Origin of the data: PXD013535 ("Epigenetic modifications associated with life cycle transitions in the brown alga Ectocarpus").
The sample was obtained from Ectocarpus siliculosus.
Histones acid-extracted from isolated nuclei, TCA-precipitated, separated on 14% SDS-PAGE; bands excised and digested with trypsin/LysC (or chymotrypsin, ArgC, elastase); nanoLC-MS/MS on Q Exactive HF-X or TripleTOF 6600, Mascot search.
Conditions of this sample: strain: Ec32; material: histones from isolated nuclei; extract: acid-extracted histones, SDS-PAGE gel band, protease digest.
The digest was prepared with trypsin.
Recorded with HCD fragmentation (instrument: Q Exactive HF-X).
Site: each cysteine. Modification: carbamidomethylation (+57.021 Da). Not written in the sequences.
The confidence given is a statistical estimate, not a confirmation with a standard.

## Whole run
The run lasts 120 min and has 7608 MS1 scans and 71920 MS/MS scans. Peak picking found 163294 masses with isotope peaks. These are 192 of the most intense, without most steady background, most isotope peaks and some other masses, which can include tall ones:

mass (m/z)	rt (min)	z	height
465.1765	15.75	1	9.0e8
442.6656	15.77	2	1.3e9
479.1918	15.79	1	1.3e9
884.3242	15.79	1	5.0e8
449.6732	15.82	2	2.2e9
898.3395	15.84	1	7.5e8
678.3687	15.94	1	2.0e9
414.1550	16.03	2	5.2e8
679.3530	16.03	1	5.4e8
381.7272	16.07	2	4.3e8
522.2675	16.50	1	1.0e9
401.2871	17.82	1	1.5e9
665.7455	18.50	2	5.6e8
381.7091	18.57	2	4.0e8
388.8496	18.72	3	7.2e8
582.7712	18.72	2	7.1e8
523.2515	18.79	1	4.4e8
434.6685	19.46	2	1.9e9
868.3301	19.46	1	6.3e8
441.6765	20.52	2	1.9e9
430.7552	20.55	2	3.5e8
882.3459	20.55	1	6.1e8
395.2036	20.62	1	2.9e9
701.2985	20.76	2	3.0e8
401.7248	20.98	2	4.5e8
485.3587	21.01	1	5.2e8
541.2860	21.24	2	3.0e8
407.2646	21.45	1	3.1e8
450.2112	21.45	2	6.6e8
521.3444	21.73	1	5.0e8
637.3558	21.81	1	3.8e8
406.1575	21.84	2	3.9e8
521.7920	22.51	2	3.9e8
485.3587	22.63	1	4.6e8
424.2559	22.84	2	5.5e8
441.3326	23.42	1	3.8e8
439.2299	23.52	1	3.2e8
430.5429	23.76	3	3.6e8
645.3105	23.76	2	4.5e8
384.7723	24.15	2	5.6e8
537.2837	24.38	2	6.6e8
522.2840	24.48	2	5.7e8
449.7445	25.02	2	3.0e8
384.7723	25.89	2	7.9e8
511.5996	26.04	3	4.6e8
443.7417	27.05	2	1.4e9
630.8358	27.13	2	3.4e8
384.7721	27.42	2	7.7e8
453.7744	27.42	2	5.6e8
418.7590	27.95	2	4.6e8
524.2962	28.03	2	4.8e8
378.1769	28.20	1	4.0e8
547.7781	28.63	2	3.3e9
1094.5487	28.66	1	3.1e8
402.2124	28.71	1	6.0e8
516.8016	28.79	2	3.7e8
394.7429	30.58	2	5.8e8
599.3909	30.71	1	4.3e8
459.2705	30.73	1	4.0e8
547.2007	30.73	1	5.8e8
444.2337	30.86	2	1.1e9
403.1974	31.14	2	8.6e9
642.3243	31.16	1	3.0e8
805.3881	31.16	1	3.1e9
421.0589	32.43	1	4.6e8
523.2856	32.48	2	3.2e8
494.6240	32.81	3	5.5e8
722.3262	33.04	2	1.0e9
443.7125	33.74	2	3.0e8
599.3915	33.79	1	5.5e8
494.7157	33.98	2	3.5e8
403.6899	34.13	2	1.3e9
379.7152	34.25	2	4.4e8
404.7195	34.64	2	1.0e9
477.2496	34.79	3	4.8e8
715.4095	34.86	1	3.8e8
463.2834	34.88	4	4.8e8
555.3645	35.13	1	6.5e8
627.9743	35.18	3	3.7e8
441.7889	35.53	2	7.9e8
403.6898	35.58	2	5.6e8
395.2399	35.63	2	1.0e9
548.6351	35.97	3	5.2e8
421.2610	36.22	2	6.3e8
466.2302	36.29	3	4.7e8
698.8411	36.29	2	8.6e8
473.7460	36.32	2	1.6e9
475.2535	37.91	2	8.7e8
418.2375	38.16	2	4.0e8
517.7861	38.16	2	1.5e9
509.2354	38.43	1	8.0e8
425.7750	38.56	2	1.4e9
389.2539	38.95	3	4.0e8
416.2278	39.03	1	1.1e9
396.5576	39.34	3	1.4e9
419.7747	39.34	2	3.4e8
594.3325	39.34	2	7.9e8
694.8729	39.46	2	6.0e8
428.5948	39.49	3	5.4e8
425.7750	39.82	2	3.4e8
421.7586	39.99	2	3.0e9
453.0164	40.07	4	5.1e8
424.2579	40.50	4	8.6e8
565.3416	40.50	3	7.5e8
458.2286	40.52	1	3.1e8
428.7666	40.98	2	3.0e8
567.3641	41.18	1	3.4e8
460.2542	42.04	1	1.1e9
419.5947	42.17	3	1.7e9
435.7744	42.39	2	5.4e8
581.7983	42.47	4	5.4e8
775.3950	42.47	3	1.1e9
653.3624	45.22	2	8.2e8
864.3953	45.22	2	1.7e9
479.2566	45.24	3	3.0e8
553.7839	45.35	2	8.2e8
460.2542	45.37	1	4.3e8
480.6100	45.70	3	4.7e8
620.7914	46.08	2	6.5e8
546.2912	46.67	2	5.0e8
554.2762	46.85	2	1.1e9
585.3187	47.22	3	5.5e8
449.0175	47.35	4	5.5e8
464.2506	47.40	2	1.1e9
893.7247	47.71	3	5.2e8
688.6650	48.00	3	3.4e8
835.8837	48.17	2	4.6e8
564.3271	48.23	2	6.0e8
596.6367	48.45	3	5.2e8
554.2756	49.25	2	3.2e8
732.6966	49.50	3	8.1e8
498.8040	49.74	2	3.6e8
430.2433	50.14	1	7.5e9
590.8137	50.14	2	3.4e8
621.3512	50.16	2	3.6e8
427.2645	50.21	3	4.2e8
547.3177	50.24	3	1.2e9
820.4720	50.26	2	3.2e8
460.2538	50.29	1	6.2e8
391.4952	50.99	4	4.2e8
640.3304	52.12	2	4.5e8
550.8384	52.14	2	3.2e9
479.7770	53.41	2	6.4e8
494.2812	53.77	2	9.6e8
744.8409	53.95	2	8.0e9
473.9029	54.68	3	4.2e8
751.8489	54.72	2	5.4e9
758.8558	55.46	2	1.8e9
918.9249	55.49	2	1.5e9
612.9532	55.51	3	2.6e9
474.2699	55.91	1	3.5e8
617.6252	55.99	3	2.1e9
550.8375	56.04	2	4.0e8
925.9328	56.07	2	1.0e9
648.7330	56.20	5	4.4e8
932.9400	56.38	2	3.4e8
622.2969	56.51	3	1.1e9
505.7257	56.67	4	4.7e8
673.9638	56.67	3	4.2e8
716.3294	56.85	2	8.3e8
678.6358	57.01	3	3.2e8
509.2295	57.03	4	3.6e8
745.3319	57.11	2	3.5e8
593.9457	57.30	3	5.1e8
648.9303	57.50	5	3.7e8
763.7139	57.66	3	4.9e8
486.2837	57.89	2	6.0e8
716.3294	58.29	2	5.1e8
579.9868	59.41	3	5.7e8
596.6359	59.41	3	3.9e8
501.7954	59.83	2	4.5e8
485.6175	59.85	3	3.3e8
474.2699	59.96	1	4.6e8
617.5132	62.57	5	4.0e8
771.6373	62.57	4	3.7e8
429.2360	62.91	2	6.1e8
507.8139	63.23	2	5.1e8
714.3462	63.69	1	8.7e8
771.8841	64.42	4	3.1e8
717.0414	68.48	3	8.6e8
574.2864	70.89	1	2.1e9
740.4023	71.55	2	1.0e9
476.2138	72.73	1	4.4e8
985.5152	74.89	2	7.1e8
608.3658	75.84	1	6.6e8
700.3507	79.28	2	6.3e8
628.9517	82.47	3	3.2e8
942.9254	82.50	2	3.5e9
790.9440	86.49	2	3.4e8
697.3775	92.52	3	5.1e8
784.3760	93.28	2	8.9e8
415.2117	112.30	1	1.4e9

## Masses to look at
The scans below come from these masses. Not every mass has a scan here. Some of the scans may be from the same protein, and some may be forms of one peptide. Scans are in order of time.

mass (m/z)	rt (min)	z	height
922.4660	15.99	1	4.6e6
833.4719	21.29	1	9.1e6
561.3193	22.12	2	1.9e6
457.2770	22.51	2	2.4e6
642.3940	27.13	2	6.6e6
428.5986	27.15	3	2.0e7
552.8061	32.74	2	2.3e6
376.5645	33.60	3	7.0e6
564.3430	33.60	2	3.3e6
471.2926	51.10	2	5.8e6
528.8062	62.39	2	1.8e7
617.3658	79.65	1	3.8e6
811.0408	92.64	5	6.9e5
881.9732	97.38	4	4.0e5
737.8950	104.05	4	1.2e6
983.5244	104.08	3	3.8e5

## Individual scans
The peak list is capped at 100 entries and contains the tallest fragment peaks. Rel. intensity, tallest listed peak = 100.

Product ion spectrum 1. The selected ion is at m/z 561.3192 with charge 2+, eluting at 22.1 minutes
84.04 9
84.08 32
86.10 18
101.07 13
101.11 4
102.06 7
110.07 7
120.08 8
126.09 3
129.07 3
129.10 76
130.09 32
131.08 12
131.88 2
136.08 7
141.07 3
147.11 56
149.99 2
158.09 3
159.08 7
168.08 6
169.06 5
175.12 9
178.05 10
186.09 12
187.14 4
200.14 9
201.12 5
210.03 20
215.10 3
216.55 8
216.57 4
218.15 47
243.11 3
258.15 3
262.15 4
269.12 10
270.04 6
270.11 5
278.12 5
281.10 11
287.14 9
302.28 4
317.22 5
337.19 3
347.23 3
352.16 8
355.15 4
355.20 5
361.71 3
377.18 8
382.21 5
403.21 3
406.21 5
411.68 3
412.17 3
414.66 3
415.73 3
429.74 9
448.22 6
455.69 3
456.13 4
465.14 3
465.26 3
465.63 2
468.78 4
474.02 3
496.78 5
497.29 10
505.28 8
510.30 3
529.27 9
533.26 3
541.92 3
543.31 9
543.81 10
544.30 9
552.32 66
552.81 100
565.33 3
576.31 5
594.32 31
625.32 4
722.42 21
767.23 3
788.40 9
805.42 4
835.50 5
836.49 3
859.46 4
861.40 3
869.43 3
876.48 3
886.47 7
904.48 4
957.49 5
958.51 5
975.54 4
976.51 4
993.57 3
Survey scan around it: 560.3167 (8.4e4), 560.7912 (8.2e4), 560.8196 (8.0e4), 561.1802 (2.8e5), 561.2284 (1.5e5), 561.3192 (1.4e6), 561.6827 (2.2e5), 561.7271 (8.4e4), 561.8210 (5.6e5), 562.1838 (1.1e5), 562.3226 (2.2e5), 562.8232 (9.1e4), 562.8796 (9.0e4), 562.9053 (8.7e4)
Leading candidate: QGTLKGGYVAK [near certain]
From: transketolase (Esi_0002_0327, D7FQF5)
Fragment ions:
Q-NH3 immonium: 84.04
K-NH3 immonium: 84.08
L/I immonium: 86.10
a(1): 101.07
K immonium: 101.11
y(1)-H2O: 129.10
y(1)-NH3: 130.09
internal-GT-CO: 131.08
Y immonium: 136.08
internal-GT-H2O: 141.07
y(1): 147.11
a(2): 158.09
internal-GT: 159.08
b(2)-H2O: 168.08
b(2)-NH3: 169.06
b(2): 186.09
y(2)-H2O: 200.14
y(2)-NH3: 201.12
y(2): 218.15
b(3)-H2O: 269.12
b(3)-NH3: 270.11
internal-GGY: 278.12
b(3): 287.14
y(3): 317.22
y(7)^2+: 361.71
internal-GGYV: 377.18
b(4)-H2O: 382.21
internal-KGGY: 406.21
y(9)^2+: 468.78
y(10)^2+: 497.29
b(5)-H2O: 510.30
parent-H2O^2+: 552.32
parent-NH3^2+: 552.81
y(6): 594.32
y(7): 722.42
b(8)-NH3: 788.40
b(8): 805.42
y(8): 835.50
y(10): 993.57

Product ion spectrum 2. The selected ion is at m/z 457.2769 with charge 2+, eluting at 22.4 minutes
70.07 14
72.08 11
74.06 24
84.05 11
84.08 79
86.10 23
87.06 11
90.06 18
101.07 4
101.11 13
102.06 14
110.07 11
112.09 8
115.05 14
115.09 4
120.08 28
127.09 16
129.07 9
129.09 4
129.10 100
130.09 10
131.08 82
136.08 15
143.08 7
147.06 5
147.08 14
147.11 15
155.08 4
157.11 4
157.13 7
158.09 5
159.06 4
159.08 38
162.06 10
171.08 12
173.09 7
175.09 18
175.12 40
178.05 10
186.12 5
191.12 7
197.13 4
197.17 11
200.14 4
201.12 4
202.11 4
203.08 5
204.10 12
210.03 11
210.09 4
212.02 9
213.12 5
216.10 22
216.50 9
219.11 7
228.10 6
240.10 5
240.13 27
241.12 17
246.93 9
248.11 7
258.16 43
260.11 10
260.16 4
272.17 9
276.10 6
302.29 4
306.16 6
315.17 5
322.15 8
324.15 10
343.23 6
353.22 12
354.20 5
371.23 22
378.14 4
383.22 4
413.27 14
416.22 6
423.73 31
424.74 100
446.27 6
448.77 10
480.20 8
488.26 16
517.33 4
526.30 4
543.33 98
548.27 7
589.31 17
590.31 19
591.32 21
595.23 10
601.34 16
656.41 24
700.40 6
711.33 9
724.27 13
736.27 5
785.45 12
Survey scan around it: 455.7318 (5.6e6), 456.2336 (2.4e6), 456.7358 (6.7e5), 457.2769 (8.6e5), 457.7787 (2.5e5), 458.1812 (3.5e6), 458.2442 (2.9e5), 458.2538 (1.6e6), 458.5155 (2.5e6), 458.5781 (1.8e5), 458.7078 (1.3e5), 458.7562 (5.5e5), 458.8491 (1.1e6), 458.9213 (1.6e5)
Leading candidate: KEIPVATR [near certain]
From: transketolase (Esi_0002_0327, D7FQF5)
Fragment ions:
P immonium: 70.07
V immonium: 72.08
T immonium: 74.06
E-H2O immonium: 84.05
K-NH3 immonium: 84.08
L/I immonium: 86.10
a(1): 101.11
E immonium: 102.06
R-NH3 immonium: 112.09
y(1)-H2O: 157.11
y(1)-NH3: 158.09
y(1): 175.12
b(2)-H2O: 240.13
b(2)-NH3: 241.12
y(2)-H2O: 258.16
y(5)^2+: 272.17
a(3): 343.23
b(3)-H2O: 353.22
b(3)-NH3: 354.20
b(3): 371.23
y(4): 446.27
parent-NH3^2+: 448.77
y(5)-NH3: 526.30
y(5): 543.33
y(6): 656.41
y(7): 785.45

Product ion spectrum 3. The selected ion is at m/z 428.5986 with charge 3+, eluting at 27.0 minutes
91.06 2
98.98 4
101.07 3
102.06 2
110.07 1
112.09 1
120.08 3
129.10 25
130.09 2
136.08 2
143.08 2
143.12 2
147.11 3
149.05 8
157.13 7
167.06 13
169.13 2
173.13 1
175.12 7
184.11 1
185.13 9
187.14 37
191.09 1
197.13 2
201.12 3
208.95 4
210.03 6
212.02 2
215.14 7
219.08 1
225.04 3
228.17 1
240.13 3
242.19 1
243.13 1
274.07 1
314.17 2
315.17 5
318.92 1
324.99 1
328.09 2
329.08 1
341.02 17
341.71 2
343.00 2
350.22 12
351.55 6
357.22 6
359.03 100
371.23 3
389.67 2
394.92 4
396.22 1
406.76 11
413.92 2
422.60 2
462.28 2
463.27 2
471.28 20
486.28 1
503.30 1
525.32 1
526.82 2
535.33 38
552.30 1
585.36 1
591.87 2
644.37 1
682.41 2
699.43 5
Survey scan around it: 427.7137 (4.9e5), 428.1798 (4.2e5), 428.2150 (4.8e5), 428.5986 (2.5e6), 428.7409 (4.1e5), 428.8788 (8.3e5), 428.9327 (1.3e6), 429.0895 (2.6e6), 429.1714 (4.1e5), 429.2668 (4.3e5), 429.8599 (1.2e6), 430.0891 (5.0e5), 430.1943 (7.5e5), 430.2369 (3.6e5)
Leading candidate: TLKEIPVATRR [near certain]
From: transketolase (Esi_0002_0327, D7FQF5)
Fragment ions:
E immonium: 102.06
R-NH3 immonium: 112.09
y(1): 175.12
a(2): 187.14
b(2)-H2O: 197.13
b(2): 215.14
y(6)^2+: 350.22
y(9)^3+: 357.22
internal-LKE: 371.23
y(10)^3+: 394.92
y(7)^2+: 406.76
parent-H2O^3+: 422.60
y(8)-H2O^2+: 462.28
y(8)^2+: 471.28
y(4)-NH3: 486.28
y(4): 503.30
internal-PVATR: 525.32
y(9)-NH3^2+: 526.82
y(9)^2+: 535.33
b(5): 585.36
y(10)^2+: 591.87
y(6): 699.43

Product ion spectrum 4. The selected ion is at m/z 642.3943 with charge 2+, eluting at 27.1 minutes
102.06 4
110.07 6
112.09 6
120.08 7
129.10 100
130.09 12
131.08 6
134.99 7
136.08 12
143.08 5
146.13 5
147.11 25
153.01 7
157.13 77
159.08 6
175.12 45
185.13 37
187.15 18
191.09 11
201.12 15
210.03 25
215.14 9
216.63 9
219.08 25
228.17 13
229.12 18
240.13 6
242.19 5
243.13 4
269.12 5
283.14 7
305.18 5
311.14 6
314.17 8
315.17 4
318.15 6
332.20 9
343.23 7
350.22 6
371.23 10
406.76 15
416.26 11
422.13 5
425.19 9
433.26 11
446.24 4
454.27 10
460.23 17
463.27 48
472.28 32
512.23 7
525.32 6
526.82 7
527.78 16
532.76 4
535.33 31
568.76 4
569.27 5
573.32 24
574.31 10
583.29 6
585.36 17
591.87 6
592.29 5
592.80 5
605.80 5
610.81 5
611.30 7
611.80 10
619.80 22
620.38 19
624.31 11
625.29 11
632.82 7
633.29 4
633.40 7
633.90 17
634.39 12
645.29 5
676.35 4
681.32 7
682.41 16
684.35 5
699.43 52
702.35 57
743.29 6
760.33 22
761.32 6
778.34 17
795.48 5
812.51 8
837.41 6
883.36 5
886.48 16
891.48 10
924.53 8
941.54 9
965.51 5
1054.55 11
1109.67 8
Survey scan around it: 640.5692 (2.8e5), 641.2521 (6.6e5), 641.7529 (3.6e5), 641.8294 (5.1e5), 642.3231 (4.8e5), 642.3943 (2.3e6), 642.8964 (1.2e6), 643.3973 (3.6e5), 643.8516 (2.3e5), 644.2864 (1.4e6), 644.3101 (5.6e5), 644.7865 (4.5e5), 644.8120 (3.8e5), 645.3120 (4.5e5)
The same neutral mass as scan 3, in a different charge state and at about the same time. The peaks in common include that scan's b(2), b(5), y(1), y(6), y(6)^2+, y(7)^2+, y(9)^2+ and y(10)^2+.
Leading candidate: TLKEIPVATRR [near certain]
From: transketolase (Esi_0002_0327, D7FQF5)
Fragment ions:
E immonium: 102.06
R-NH3 immonium: 112.09
y(1): 175.12
a(2): 187.15
b(2): 215.14
b(3): 343.23
y(6)^2+: 350.22
internal-LKE: 371.23
y(7)^2+: 406.76
b(4)-H2O: 454.27
b(4): 472.28
internal-PVATR: 525.32
y(9)-NH3^2+: 526.82
y(9)^2+: 535.33
b(5): 585.36
y(10)^2+: 591.87
parent-H2O^2+: 633.40
b(6): 682.41
y(6): 699.43
y(7)-NH3: 795.48
y(7): 812.51
y(8)-NH3: 924.53
y(8): 941.54
b(10): 1109.67

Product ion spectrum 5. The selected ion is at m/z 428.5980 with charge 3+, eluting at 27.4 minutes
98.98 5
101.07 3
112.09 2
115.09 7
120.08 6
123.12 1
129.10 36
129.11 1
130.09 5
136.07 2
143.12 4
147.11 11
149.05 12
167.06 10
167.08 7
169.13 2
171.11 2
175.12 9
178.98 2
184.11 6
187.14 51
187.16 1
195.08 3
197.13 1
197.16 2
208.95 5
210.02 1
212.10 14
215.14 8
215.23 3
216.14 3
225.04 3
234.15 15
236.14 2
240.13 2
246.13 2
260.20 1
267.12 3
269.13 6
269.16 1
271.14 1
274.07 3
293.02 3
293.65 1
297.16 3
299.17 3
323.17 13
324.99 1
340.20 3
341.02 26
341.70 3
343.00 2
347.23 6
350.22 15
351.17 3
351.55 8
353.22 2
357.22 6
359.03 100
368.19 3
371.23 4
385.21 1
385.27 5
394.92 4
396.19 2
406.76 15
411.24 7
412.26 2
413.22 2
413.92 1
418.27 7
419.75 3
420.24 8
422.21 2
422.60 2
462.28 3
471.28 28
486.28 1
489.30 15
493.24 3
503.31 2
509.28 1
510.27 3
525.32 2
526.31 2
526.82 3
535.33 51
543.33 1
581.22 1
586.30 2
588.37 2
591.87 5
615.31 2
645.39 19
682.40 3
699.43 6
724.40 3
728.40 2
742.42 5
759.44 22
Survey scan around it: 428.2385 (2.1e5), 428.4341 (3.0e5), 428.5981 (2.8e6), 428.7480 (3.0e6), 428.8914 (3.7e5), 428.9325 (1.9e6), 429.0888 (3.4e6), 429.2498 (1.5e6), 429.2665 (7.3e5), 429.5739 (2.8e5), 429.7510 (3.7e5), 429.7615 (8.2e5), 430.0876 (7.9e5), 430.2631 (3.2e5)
Same precursor as scan 3 and at about the same time. Recurring here: that scan's y(6), y(6)^2+, y(7)^2+, y(8)^2+, y(9)^2+, y(9)^3+, y(10)^2+ and y(10)^3+.
Leading candidate: TLKEIPVATRR [near certain]
From: transketolase (Esi_0002_0327, D7FQF5)
Fragment ions:
R-NH3 immonium: 112.09
R immonium: 129.11
y(1): 175.12
a(2): 187.14
b(2)-H2O: 197.13
b(2): 215.14
y(6)^2+: 350.22
internal-LKE-H2O: 353.22
y(9)^3+: 357.22
internal-LKE: 371.23
y(10)^3+: 394.92
y(7)^2+: 406.76
parent-H2O^3+: 422.60
y(8)-H2O^2+: 462.28
y(8)^2+: 471.28
y(4)-NH3: 486.28
y(4): 503.31
internal-PVATR: 525.32
y(9)-NH3^2+: 526.82
y(9)^2+: 535.33
y(10)^2+: 591.87
y(6): 699.43

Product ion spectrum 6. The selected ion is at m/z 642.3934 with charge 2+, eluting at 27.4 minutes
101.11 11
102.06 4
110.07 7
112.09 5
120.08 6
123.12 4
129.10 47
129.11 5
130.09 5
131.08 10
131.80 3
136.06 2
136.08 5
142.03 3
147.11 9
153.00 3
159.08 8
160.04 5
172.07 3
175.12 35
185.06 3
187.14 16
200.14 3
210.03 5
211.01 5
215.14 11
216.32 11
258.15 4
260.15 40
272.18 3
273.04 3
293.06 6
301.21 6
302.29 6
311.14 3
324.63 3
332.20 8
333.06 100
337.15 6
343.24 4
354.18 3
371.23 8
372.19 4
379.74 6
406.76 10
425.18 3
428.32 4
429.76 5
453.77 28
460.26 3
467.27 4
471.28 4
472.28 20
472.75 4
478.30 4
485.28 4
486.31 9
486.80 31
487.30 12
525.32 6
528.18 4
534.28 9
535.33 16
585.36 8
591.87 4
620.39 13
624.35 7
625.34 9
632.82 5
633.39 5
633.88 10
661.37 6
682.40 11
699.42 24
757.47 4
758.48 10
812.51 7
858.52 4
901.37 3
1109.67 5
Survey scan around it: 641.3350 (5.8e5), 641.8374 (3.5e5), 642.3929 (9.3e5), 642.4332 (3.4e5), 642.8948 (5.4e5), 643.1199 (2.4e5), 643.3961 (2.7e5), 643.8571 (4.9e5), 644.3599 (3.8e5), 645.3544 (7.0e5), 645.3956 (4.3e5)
The same neutral mass as scan 5, at another charge and at about the same time. Recurring here: that scan's b(2), y(1), y(6), y(7)^2+, y(8)^2+, y(9)^2+ and y(10)^2+.
Leading candidate: TLKEIPVATRR [near certain]
From: transketolase (Esi_0002_0327, D7FQF5)
Fragment ions:
K immonium: 101.11
E immonium: 102.06
R-NH3 immonium: 112.09
R immonium: 129.11
y(1): 175.12
a(2): 187.14
b(2): 215.14
b(3): 343.24
internal-LKE: 371.23
y(7)^2+: 406.76
y(8)^2+: 471.28
b(4): 472.28
internal-PVATR: 525.32
y(9)^2+: 535.33
b(5): 585.36
y(10)^2+: 591.87
parent-H2O^2+: 633.39
parent-NH3^2+: 633.88
b(6): 682.40
y(6): 699.42
y(7): 812.51
b(10): 1109.67

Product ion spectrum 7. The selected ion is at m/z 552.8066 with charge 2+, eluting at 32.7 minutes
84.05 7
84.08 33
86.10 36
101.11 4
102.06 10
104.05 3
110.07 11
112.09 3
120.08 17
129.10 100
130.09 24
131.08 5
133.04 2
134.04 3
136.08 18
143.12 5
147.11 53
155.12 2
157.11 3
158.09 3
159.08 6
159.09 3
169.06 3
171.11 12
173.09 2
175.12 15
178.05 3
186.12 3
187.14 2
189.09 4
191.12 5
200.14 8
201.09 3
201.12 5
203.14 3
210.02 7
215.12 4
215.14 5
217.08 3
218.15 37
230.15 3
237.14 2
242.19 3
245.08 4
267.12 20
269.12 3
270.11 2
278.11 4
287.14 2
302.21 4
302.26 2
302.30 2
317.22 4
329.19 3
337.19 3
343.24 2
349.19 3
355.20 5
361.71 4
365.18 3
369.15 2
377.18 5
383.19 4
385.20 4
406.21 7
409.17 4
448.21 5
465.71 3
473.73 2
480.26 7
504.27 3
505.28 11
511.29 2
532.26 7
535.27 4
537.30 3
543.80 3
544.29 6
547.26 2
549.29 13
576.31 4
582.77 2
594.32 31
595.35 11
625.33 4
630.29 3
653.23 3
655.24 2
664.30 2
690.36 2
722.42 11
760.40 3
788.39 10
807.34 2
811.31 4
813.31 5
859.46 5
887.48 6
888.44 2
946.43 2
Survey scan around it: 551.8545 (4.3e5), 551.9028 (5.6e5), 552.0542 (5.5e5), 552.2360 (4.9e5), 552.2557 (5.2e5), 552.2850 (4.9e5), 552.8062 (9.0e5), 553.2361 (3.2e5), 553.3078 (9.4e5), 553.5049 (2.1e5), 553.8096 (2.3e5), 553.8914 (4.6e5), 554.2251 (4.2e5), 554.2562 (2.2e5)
Against scan 1, this peptide measures about 17.03 Da lighter. Shared peaks include that scan's y(1), y(2), y(3), y(6), y(7) and y(7)^2+. Moved by the same mass: scan 1's b(2) to 169.06, b(3) to 270.11, b(8) to 788.39.
Leading candidate: [Gln->pyro-Glu]-QGTLKGGYVAK [near certain]
From: transketolase (Esi_0002_0327, D7FQF5)
Fragment ions:
a(1): 84.05
K-NH3 immonium: 84.08
L/I immonium: 86.10
K immonium: 101.11
y(1)-H2O: 129.10
y(1)-NH3: 130.09
Y immonium: 136.08
y(1): 147.11
b(2): 169.06
y(2)-H2O: 200.14
y(2)-NH3: 201.12
y(2): 218.15
b(3): 270.11
internal-GGY: 278.11
y(3): 317.22
internal-TLK: 343.24
a(4): 355.20
y(7)^2+: 361.71
b(4)-H2O: 365.18
internal-GGYV: 377.18
b(4): 383.19
internal-KGGY: 406.21
b(5): 511.29
y(5): 537.30
parent-H2O^2+: 543.80
parent-NH3^2+: 544.29
y(6): 594.32
b(7): 625.33
y(7): 722.42
a(8): 760.40
b(8): 788.39

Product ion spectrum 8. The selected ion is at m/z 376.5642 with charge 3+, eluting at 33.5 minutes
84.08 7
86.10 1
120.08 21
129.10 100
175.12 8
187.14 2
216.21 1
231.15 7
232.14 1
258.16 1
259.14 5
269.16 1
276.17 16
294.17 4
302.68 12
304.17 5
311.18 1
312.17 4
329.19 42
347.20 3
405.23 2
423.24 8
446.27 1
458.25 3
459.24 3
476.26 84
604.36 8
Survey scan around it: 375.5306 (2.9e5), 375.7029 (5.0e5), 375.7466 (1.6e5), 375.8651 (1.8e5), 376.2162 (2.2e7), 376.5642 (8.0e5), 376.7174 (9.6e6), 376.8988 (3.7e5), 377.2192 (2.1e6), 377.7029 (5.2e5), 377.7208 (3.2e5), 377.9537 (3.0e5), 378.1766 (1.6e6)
Leading candidate: TLKEIPVATR [very likely]
From: transketolase (Esi_0002_0327, D7FQF5)
Fragment ions:
K-NH3 immonium: 84.08
L/I immonium: 86.10
y(1): 175.12
a(2): 187.14
y(2)-NH3: 259.14
y(2): 276.17
y(3)-H2O: 329.19
y(3): 347.20
y(4): 446.27

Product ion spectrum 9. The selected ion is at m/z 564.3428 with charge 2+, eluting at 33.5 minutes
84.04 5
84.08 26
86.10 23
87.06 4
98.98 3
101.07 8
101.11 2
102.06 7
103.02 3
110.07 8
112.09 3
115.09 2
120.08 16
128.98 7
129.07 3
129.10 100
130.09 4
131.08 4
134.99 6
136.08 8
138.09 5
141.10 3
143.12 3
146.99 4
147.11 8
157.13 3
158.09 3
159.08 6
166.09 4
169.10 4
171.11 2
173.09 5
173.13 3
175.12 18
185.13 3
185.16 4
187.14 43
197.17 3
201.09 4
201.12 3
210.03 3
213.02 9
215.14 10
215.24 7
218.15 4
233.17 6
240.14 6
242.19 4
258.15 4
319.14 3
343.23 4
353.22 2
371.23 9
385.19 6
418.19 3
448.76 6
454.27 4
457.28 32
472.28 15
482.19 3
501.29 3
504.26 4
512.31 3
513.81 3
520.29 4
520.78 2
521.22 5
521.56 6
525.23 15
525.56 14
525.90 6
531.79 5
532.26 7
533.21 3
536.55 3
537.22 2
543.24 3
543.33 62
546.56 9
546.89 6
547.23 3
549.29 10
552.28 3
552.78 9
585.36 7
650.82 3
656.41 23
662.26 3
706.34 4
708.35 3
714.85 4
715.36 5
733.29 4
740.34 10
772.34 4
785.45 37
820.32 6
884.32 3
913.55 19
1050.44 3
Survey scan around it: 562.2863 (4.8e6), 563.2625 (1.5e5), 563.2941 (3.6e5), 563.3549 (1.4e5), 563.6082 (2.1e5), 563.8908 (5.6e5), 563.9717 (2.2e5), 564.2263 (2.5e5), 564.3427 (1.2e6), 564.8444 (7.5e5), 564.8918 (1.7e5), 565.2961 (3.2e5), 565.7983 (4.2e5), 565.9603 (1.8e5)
Against scan 5, this peptide measures about 156.10 Da lighter. Shared peaks include scan 5's b(2) and y(1). Shifted by that mass, divided by the ion's charge: scan 5's y(6) to 543.33 (y(5) here), y(9)^2+ to 457.28 (y(8)^2+ here), y(10)^2+ to 513.81 (y(9)^2+ here).
Leading candidate: TLKEIPVATR [near certain]
From: transketolase (Esi_0002_0327, D7FQF5)
Fragment ions:
E-H2O immonium: 84.04
K-NH3 immonium: 84.08
L/I immonium: 86.10
K immonium: 101.11
E immonium: 102.06
R-NH3 immonium: 112.09
y(1)-NH3: 158.09
y(1): 175.12
a(2): 187.14
b(2): 215.14
b(3): 343.23
internal-LKE-H2O: 353.22
internal-LKE: 371.23
y(8)-NH3^2+: 448.76
b(4)-H2O: 454.27
y(8)^2+: 457.28
b(4): 472.28
y(9)^2+: 513.81
y(5): 543.33
b(5): 585.36
y(6): 656.41
y(7): 785.45
y(8): 913.55

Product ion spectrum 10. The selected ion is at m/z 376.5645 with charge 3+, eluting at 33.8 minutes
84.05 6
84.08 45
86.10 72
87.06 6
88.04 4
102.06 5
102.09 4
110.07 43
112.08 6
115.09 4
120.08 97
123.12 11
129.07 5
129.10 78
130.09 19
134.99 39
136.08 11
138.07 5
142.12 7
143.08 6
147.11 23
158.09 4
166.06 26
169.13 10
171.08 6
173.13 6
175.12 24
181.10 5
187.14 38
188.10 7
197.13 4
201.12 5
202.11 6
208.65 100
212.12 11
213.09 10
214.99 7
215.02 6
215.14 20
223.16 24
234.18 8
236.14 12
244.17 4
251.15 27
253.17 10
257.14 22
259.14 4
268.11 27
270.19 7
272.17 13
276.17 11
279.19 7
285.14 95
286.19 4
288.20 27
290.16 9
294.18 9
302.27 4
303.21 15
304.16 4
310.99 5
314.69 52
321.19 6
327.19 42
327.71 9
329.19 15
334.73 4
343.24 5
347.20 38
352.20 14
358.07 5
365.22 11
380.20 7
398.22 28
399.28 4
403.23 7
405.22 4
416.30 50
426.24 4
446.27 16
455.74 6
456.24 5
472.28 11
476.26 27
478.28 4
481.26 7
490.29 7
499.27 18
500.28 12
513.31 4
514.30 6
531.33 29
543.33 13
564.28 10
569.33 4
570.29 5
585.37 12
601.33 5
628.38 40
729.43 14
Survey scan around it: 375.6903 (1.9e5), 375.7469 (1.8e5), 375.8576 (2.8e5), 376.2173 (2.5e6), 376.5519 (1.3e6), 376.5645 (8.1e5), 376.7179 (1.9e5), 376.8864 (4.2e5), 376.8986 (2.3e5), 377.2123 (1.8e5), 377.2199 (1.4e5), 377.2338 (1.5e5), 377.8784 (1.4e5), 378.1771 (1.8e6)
Same neutral mass as scan 9, at another charge and at about the same time. The peaks in common include scan 9's b(2), b(3), b(4), b(5), y(1) and y(5).
Leading candidate: TLKEIPVATR [near certain]
From: transketolase (Esi_0002_0327, D7FQF5)
Fragment ions:
E-H2O immonium: 84.05
K-NH3 immonium: 84.08
L/I immonium: 86.10
E immonium: 102.06
y(1)-NH3: 158.09
y(1): 175.12
a(2): 187.14
b(2)-H2O: 197.13
b(2): 215.14
y(2)-NH3: 259.14
y(5)^2+: 272.17
y(2): 276.17
y(3)-H2O: 329.19
b(3): 343.24
y(3): 347.20
y(4): 446.27
b(4): 472.28
y(5): 543.33
b(5): 585.37

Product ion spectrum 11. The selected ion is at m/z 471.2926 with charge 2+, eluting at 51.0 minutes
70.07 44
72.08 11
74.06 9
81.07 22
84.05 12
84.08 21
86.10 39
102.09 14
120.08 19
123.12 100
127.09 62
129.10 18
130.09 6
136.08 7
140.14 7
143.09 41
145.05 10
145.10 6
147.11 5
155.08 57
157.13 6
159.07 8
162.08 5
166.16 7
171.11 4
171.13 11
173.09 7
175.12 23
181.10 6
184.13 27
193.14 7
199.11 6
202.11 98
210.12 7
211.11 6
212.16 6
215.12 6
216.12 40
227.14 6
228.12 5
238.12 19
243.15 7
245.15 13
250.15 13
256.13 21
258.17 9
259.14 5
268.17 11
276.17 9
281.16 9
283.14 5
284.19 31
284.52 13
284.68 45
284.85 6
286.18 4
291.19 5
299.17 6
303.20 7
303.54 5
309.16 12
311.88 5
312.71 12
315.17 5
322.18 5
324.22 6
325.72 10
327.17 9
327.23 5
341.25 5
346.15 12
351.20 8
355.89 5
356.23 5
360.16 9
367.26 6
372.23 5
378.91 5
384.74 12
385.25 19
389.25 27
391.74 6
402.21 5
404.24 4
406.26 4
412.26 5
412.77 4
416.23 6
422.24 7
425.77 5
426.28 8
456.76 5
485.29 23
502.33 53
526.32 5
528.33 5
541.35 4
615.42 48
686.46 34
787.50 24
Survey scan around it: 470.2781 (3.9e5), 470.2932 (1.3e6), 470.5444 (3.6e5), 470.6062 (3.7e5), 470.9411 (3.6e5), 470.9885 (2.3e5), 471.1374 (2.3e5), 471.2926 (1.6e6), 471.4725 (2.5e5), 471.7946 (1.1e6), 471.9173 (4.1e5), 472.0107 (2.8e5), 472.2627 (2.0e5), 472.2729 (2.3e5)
Leading candidate: GPTALILTR [near certain]
From: transketolase (Esi_0002_0327, D7FQF5)
Fragment ions:
P immonium: 70.07
T immonium: 74.06
L/I immonium: 86.10
a(2): 127.09
b(2): 155.08
y(1): 175.12
b(3)-H2O: 238.12
b(3): 256.13
y(2)-NH3: 259.14
y(2): 276.17
a(4): 299.17
b(4)-H2O: 309.16
b(4): 327.17
y(3)-NH3: 372.23
y(7)-H2O^2+: 385.25
y(3): 389.25
b(5)-H2O: 422.24
y(4): 502.33
y(5): 615.42
y(6): 686.46
y(7): 787.50

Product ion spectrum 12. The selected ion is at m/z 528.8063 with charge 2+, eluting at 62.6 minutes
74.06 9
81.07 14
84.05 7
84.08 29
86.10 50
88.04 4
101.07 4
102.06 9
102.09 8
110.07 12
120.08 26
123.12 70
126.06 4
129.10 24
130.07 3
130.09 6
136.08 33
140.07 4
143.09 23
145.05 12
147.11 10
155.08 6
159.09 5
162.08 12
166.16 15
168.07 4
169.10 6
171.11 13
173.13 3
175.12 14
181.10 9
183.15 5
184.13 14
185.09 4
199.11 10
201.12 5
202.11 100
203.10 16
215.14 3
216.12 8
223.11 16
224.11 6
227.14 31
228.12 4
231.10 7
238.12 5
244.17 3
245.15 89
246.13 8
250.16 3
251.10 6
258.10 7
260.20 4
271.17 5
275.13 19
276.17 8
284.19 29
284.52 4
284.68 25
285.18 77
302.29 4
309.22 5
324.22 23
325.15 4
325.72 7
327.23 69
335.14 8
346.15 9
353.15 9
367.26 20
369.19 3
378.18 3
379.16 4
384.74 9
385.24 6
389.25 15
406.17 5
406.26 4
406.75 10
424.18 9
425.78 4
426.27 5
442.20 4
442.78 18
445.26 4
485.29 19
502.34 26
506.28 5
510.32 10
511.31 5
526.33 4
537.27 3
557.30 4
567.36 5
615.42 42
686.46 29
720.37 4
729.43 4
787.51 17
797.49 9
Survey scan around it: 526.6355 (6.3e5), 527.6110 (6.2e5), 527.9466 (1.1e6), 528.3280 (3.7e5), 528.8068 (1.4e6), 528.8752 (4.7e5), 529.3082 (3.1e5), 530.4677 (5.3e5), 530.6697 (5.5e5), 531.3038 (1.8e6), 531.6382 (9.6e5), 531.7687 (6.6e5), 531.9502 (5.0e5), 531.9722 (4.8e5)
Against scan 11, this peptide measures about 115.03 Da heavier. Shared peaks include scan 11's y(1), y(2), y(3), y(4), y(5), y(6) and y(7). Moved by the same mass: that scan's b(4) to 442.20 (b(5) here).
Leading candidate: DGPTALILTR [near certain]
From: transketolase (Esi_0002_0327, D7FQF5)
Fragment ions:
T immonium: 74.06
L/I immonium: 86.10
a(1): 88.04
y(1): 175.12
y(2): 276.17
b(4)-H2O: 353.15
y(3): 389.25
b(5)-H2O: 424.18
b(5): 442.20
y(8)^2+: 442.78
y(4): 502.34
b(6)-H2O: 537.27
y(5): 615.42
y(6): 686.46
y(7): 787.51

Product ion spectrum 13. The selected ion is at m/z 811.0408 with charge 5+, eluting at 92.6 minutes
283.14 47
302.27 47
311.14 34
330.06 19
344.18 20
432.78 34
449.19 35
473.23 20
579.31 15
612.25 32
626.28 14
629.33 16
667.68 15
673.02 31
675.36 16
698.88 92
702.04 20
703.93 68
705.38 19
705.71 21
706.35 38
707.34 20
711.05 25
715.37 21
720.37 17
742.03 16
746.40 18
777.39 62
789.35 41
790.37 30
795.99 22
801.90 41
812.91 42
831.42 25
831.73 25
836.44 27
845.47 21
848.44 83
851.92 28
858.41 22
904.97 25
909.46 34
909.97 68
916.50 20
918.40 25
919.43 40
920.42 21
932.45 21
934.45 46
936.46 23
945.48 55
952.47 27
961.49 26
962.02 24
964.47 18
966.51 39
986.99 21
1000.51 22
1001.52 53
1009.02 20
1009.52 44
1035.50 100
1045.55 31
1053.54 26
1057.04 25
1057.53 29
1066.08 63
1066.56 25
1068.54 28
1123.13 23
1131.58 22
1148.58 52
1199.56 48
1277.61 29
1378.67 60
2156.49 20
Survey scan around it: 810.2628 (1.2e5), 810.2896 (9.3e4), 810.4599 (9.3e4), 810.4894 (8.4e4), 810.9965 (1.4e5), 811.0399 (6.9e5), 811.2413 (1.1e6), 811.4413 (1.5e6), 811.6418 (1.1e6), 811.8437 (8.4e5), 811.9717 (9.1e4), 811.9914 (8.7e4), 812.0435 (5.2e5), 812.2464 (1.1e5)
Leading candidate: QGTLKGGYVAKKEEGDLELIILAAGSEVQHAVAAADTLGK [very likely]
From: transketolase (Esi_0002_0327, D7FQF5)
Fragment ions:
b(19)^3+: 673.02
y(7): 675.36
y(14)^2+: 705.38
y(8): 746.40
y(16)^2+: 777.39
y(17)^2+: 812.91
b(16)^2+: 831.42
y(9): 845.47
y(18)^2+: 848.44
y(19)^2+: 904.97
y(10): 916.50
b(18)^2+: 952.47
b(19)-NH3^2+: 1000.51
b(19)^2+: 1009.02
b(19)^2+ iso1: 1009.52
b(20)-NH3^2+: 1057.04
y(22)-NH3^2+: 1066.08

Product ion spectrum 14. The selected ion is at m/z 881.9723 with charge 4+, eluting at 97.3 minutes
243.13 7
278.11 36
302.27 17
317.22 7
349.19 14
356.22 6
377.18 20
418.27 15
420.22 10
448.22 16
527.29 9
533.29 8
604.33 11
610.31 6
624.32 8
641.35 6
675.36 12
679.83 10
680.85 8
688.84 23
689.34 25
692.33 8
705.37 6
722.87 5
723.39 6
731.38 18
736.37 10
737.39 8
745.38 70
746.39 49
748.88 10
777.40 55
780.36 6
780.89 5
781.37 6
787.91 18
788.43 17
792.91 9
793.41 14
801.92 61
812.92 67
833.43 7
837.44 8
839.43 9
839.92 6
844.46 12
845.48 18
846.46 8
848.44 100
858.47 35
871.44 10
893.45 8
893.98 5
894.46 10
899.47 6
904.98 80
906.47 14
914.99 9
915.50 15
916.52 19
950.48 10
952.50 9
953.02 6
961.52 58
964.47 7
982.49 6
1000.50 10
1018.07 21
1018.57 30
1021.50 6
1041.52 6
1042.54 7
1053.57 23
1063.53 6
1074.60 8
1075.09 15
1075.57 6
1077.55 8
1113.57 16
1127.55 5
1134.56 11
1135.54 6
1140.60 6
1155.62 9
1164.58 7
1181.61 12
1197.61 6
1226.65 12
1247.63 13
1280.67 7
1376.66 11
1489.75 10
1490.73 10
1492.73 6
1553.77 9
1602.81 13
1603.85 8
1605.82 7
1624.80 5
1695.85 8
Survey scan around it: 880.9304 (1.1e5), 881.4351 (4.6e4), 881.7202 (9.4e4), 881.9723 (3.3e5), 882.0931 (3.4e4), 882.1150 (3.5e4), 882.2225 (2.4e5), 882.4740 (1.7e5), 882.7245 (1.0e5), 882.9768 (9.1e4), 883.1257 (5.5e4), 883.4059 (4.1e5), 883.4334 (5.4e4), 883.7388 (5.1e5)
Leading candidate: GGYVAKKEEGDLELIILAAGSEVQHAVAAADTLGK at M+1 [near certain]
From: transketolase (Esi_0002_0327, D7FQF5)
Fragment ions:
internal-LE: 243.13
b(3): 278.11
y(3): 317.22
a(4): 349.19
internal-LEL: 356.22
b(4): 377.18
y(4): 418.27
a(5): 420.22
b(5): 448.22
y(11)^2+: 527.29
y(5): 533.29
y(6): 604.33
b(12)^2+: 624.32
y(20)^3+: 641.35
y(7): 675.36
b(13)-H2O^2+: 679.83
b(13)^2+: 688.84
b(13)^2+ iso1: 689.34
y(14)^2+: 705.37
b(14)-H2O^2+: 736.37
b(14)^2+: 745.38
y(8): 746.39
y(15)^2+: 748.88
y(16)^2+: 777.40
b(15)-H2O^2+: 792.91
b(15)-NH3^2+: 793.41
b(15)^2+: 801.92
y(17)^2+: 812.92
y(18)-H2O^2+: 839.43
y(18)-NH3^2+: 839.92
y(9): 845.48
y(18)^2+: 848.44
b(16)^2+: 858.47
y(10)-NH3: 899.47
y(19)^2+: 904.98
b(17)^2+: 914.99
b(17)^2+ iso1: 915.50
y(10): 916.52
y(20)-H2O^2+: 952.50
y(20)-NH3^2+: 953.02
y(20)^2+: 961.52
y(21)^2+: 1018.07
y(21)^2+ iso1: 1018.57
y(11): 1053.57
y(22)^2+: 1074.60
y(22)^2+ iso1: 1075.09
b(22)-H2O^2+: 1113.57
b(11): 1134.56
y(12)-NH3: 1164.58
y(12): 1181.61
b(12): 1247.63
y(13): 1280.67
b(13): 1376.66
b(14): 1489.75
y(16): 1553.77
b(15): 1602.81
y(17): 1624.80
y(18): 1695.85

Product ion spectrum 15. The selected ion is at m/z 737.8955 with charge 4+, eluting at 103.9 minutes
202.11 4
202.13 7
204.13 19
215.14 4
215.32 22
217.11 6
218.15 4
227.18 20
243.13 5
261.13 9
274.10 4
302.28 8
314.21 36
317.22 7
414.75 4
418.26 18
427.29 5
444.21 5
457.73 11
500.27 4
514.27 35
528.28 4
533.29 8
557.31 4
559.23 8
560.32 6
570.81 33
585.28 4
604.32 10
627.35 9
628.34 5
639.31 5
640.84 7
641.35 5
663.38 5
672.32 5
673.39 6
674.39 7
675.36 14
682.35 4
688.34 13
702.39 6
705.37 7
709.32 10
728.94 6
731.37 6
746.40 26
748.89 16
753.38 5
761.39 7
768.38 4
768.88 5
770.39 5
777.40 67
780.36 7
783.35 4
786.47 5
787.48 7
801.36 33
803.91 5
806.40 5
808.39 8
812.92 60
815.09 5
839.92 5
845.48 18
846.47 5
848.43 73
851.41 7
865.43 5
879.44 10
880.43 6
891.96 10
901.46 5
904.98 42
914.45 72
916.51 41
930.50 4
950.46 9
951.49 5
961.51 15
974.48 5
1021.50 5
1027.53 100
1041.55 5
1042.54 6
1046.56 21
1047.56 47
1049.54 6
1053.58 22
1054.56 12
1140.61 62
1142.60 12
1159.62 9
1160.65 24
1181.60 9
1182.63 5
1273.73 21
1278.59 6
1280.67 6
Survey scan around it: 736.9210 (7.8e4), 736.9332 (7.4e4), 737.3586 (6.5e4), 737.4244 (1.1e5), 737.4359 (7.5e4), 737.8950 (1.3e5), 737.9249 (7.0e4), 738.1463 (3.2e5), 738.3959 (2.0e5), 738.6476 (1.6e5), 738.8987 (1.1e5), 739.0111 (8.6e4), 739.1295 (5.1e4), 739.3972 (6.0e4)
Relative to scan 13, the neutral mass is about 1102.61 Da lighter. Recurring here: that scan's y(8), y(9), y(10), y(14)^2+, y(16)^2+, y(17)^2+, y(18)^2+ and y(19)^2+. Shifted by that mass, divided by the ion's charge: scan 13's b(19)^2+ to 457.73 (b(8)^2+ here).
Leading candidate: KEEGDLELIILAAGSEVQHAVAAADTLGK [near certain]
From: transketolase (Esi_0002_0327, D7FQF5)
Fragment ions:
y(2): 204.13
internal-TL: 215.14
internal-LI: 227.18
internal-LE: 243.13
internal-GSE: 274.10
y(3): 317.22
y(4): 418.26
b(4): 444.21
b(8)^2+: 457.73
b(9)^2+: 514.27
y(5): 533.29
b(5): 559.23
b(10)^2+: 570.81
y(6): 604.32
b(11)^2+: 627.35
y(13)^2+: 640.84
y(20)^3+: 641.35
b(6): 672.32
y(7): 675.36
y(14)^2+: 705.37
y(8): 746.40
y(15)^2+: 748.89
y(16)-NH3^2+: 768.88
y(16)^2+: 777.40
b(7)-H2O: 783.35
b(7): 801.36
y(17)-H2O^2+: 803.91
y(17)^2+: 812.92
y(18)-NH3^2+: 839.92
y(9): 845.48
y(18)^2+: 848.43
y(19)^2+: 904.98
b(8): 914.45
y(10): 916.51
y(20)^2+: 961.51
b(9): 1027.53
y(11): 1053.58
b(10): 1140.61

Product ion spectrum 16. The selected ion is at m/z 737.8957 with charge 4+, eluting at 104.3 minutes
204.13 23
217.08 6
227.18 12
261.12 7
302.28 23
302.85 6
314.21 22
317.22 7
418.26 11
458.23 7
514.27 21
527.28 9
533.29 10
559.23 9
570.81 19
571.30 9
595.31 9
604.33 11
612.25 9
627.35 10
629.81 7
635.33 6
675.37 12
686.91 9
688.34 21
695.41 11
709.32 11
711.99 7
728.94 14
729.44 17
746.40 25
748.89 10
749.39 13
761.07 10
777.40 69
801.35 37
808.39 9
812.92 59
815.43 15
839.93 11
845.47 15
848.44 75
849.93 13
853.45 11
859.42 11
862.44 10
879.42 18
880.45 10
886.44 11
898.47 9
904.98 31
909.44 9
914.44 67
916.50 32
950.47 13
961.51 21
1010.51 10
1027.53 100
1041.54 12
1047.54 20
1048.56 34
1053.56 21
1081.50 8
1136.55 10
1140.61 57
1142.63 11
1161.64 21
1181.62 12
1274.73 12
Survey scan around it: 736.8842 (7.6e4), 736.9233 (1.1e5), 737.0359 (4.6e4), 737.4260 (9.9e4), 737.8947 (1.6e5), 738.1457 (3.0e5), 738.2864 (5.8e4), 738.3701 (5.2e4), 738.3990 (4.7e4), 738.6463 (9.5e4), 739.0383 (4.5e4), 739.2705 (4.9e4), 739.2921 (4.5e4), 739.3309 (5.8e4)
The same precursor as scan 15 and at about the same time. Recurring here: that scan's y(10), y(11), y(15)^2+, y(16)^2+, y(17)^2+, y(18)^2+, y(19)^2+ and y(20)^2+.
Leading candidate: KEEGDLELIILAAGSEVQHAVAAADTLGK [near certain]
From: transketolase (Esi_0002_0327, D7FQF5)
Fragment ions:
y(2): 204.13
internal-SE: 217.08
internal-LI: 227.18
y(3): 317.22
y(4): 418.26
b(9)^2+: 514.27
y(11)^2+: 527.28
y(5): 533.29
b(5): 559.23
b(10)^2+: 570.81
y(6): 604.33
b(11)^2+: 627.35
y(7): 675.37
y(8): 746.40
y(15)^2+: 748.89
y(15)^2+ iso1: 749.39
y(16)^2+: 777.40
b(7): 801.35
y(17)^2+: 812.92
y(18)-NH3^2+: 839.93
y(9): 845.47
y(18)^2+: 848.44
a(8): 886.44
y(19)^2+: 904.98
b(8): 914.44
y(10): 916.50
y(20)^2+: 961.51
b(9)-NH3: 1010.51
b(9): 1027.53
y(11): 1053.56
b(10): 1140.61
y(12): 1181.62

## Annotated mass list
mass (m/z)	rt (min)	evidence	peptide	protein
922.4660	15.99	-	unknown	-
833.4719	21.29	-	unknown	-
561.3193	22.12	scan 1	QGTLKGGYVAK	transketolase (D7FQF5)
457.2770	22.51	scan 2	KEIPVATR	transketolase (D7FQF5)
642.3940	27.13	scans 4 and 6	TLKEIPVATRR	transketolase (D7FQF5)
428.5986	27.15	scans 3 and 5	TLKEIPVATRR	transketolase (D7FQF5)
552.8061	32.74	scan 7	[Gln->pyro-Glu]-QGTLKGGYVAK	transketolase (D7FQF5)
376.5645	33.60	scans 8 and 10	TLKEIPVATR	transketolase (D7FQF5)
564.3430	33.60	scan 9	TLKEIPVATR	transketolase (D7FQF5)
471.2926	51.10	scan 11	GPTALILTR	transketolase (D7FQF5)
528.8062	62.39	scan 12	DGPTALILTR	transketolase (D7FQF5)
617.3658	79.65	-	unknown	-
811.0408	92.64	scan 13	QGTLKGGYVAKKEEGDLELIILAAGSEVQHAVAAADTLGK	transketolase (D7FQF5)
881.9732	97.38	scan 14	GGYVAKKEEGDLELIILAAGSEVQHAVAAADTLGK at M+1	transketolase (D7FQF5)
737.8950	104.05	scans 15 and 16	KEEGDLELIILAAGSEVQHAVAAADTLGK	transketolase (D7FQF5)
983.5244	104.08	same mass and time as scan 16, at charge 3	KEEGDLELIILAAGSEVQHAVAAADTLGK	transketolase (D7FQF5)

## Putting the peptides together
- Scans 1, 2, 3, 4, 5, 6, 7, 8, 9, 10, 11, 12, 13, 14, 15 and 16: 9 peptides of transketolase (Esi_0002_0327, D7FQF5). These scans cover residues 578-587 and 592-642 of its 729 residues.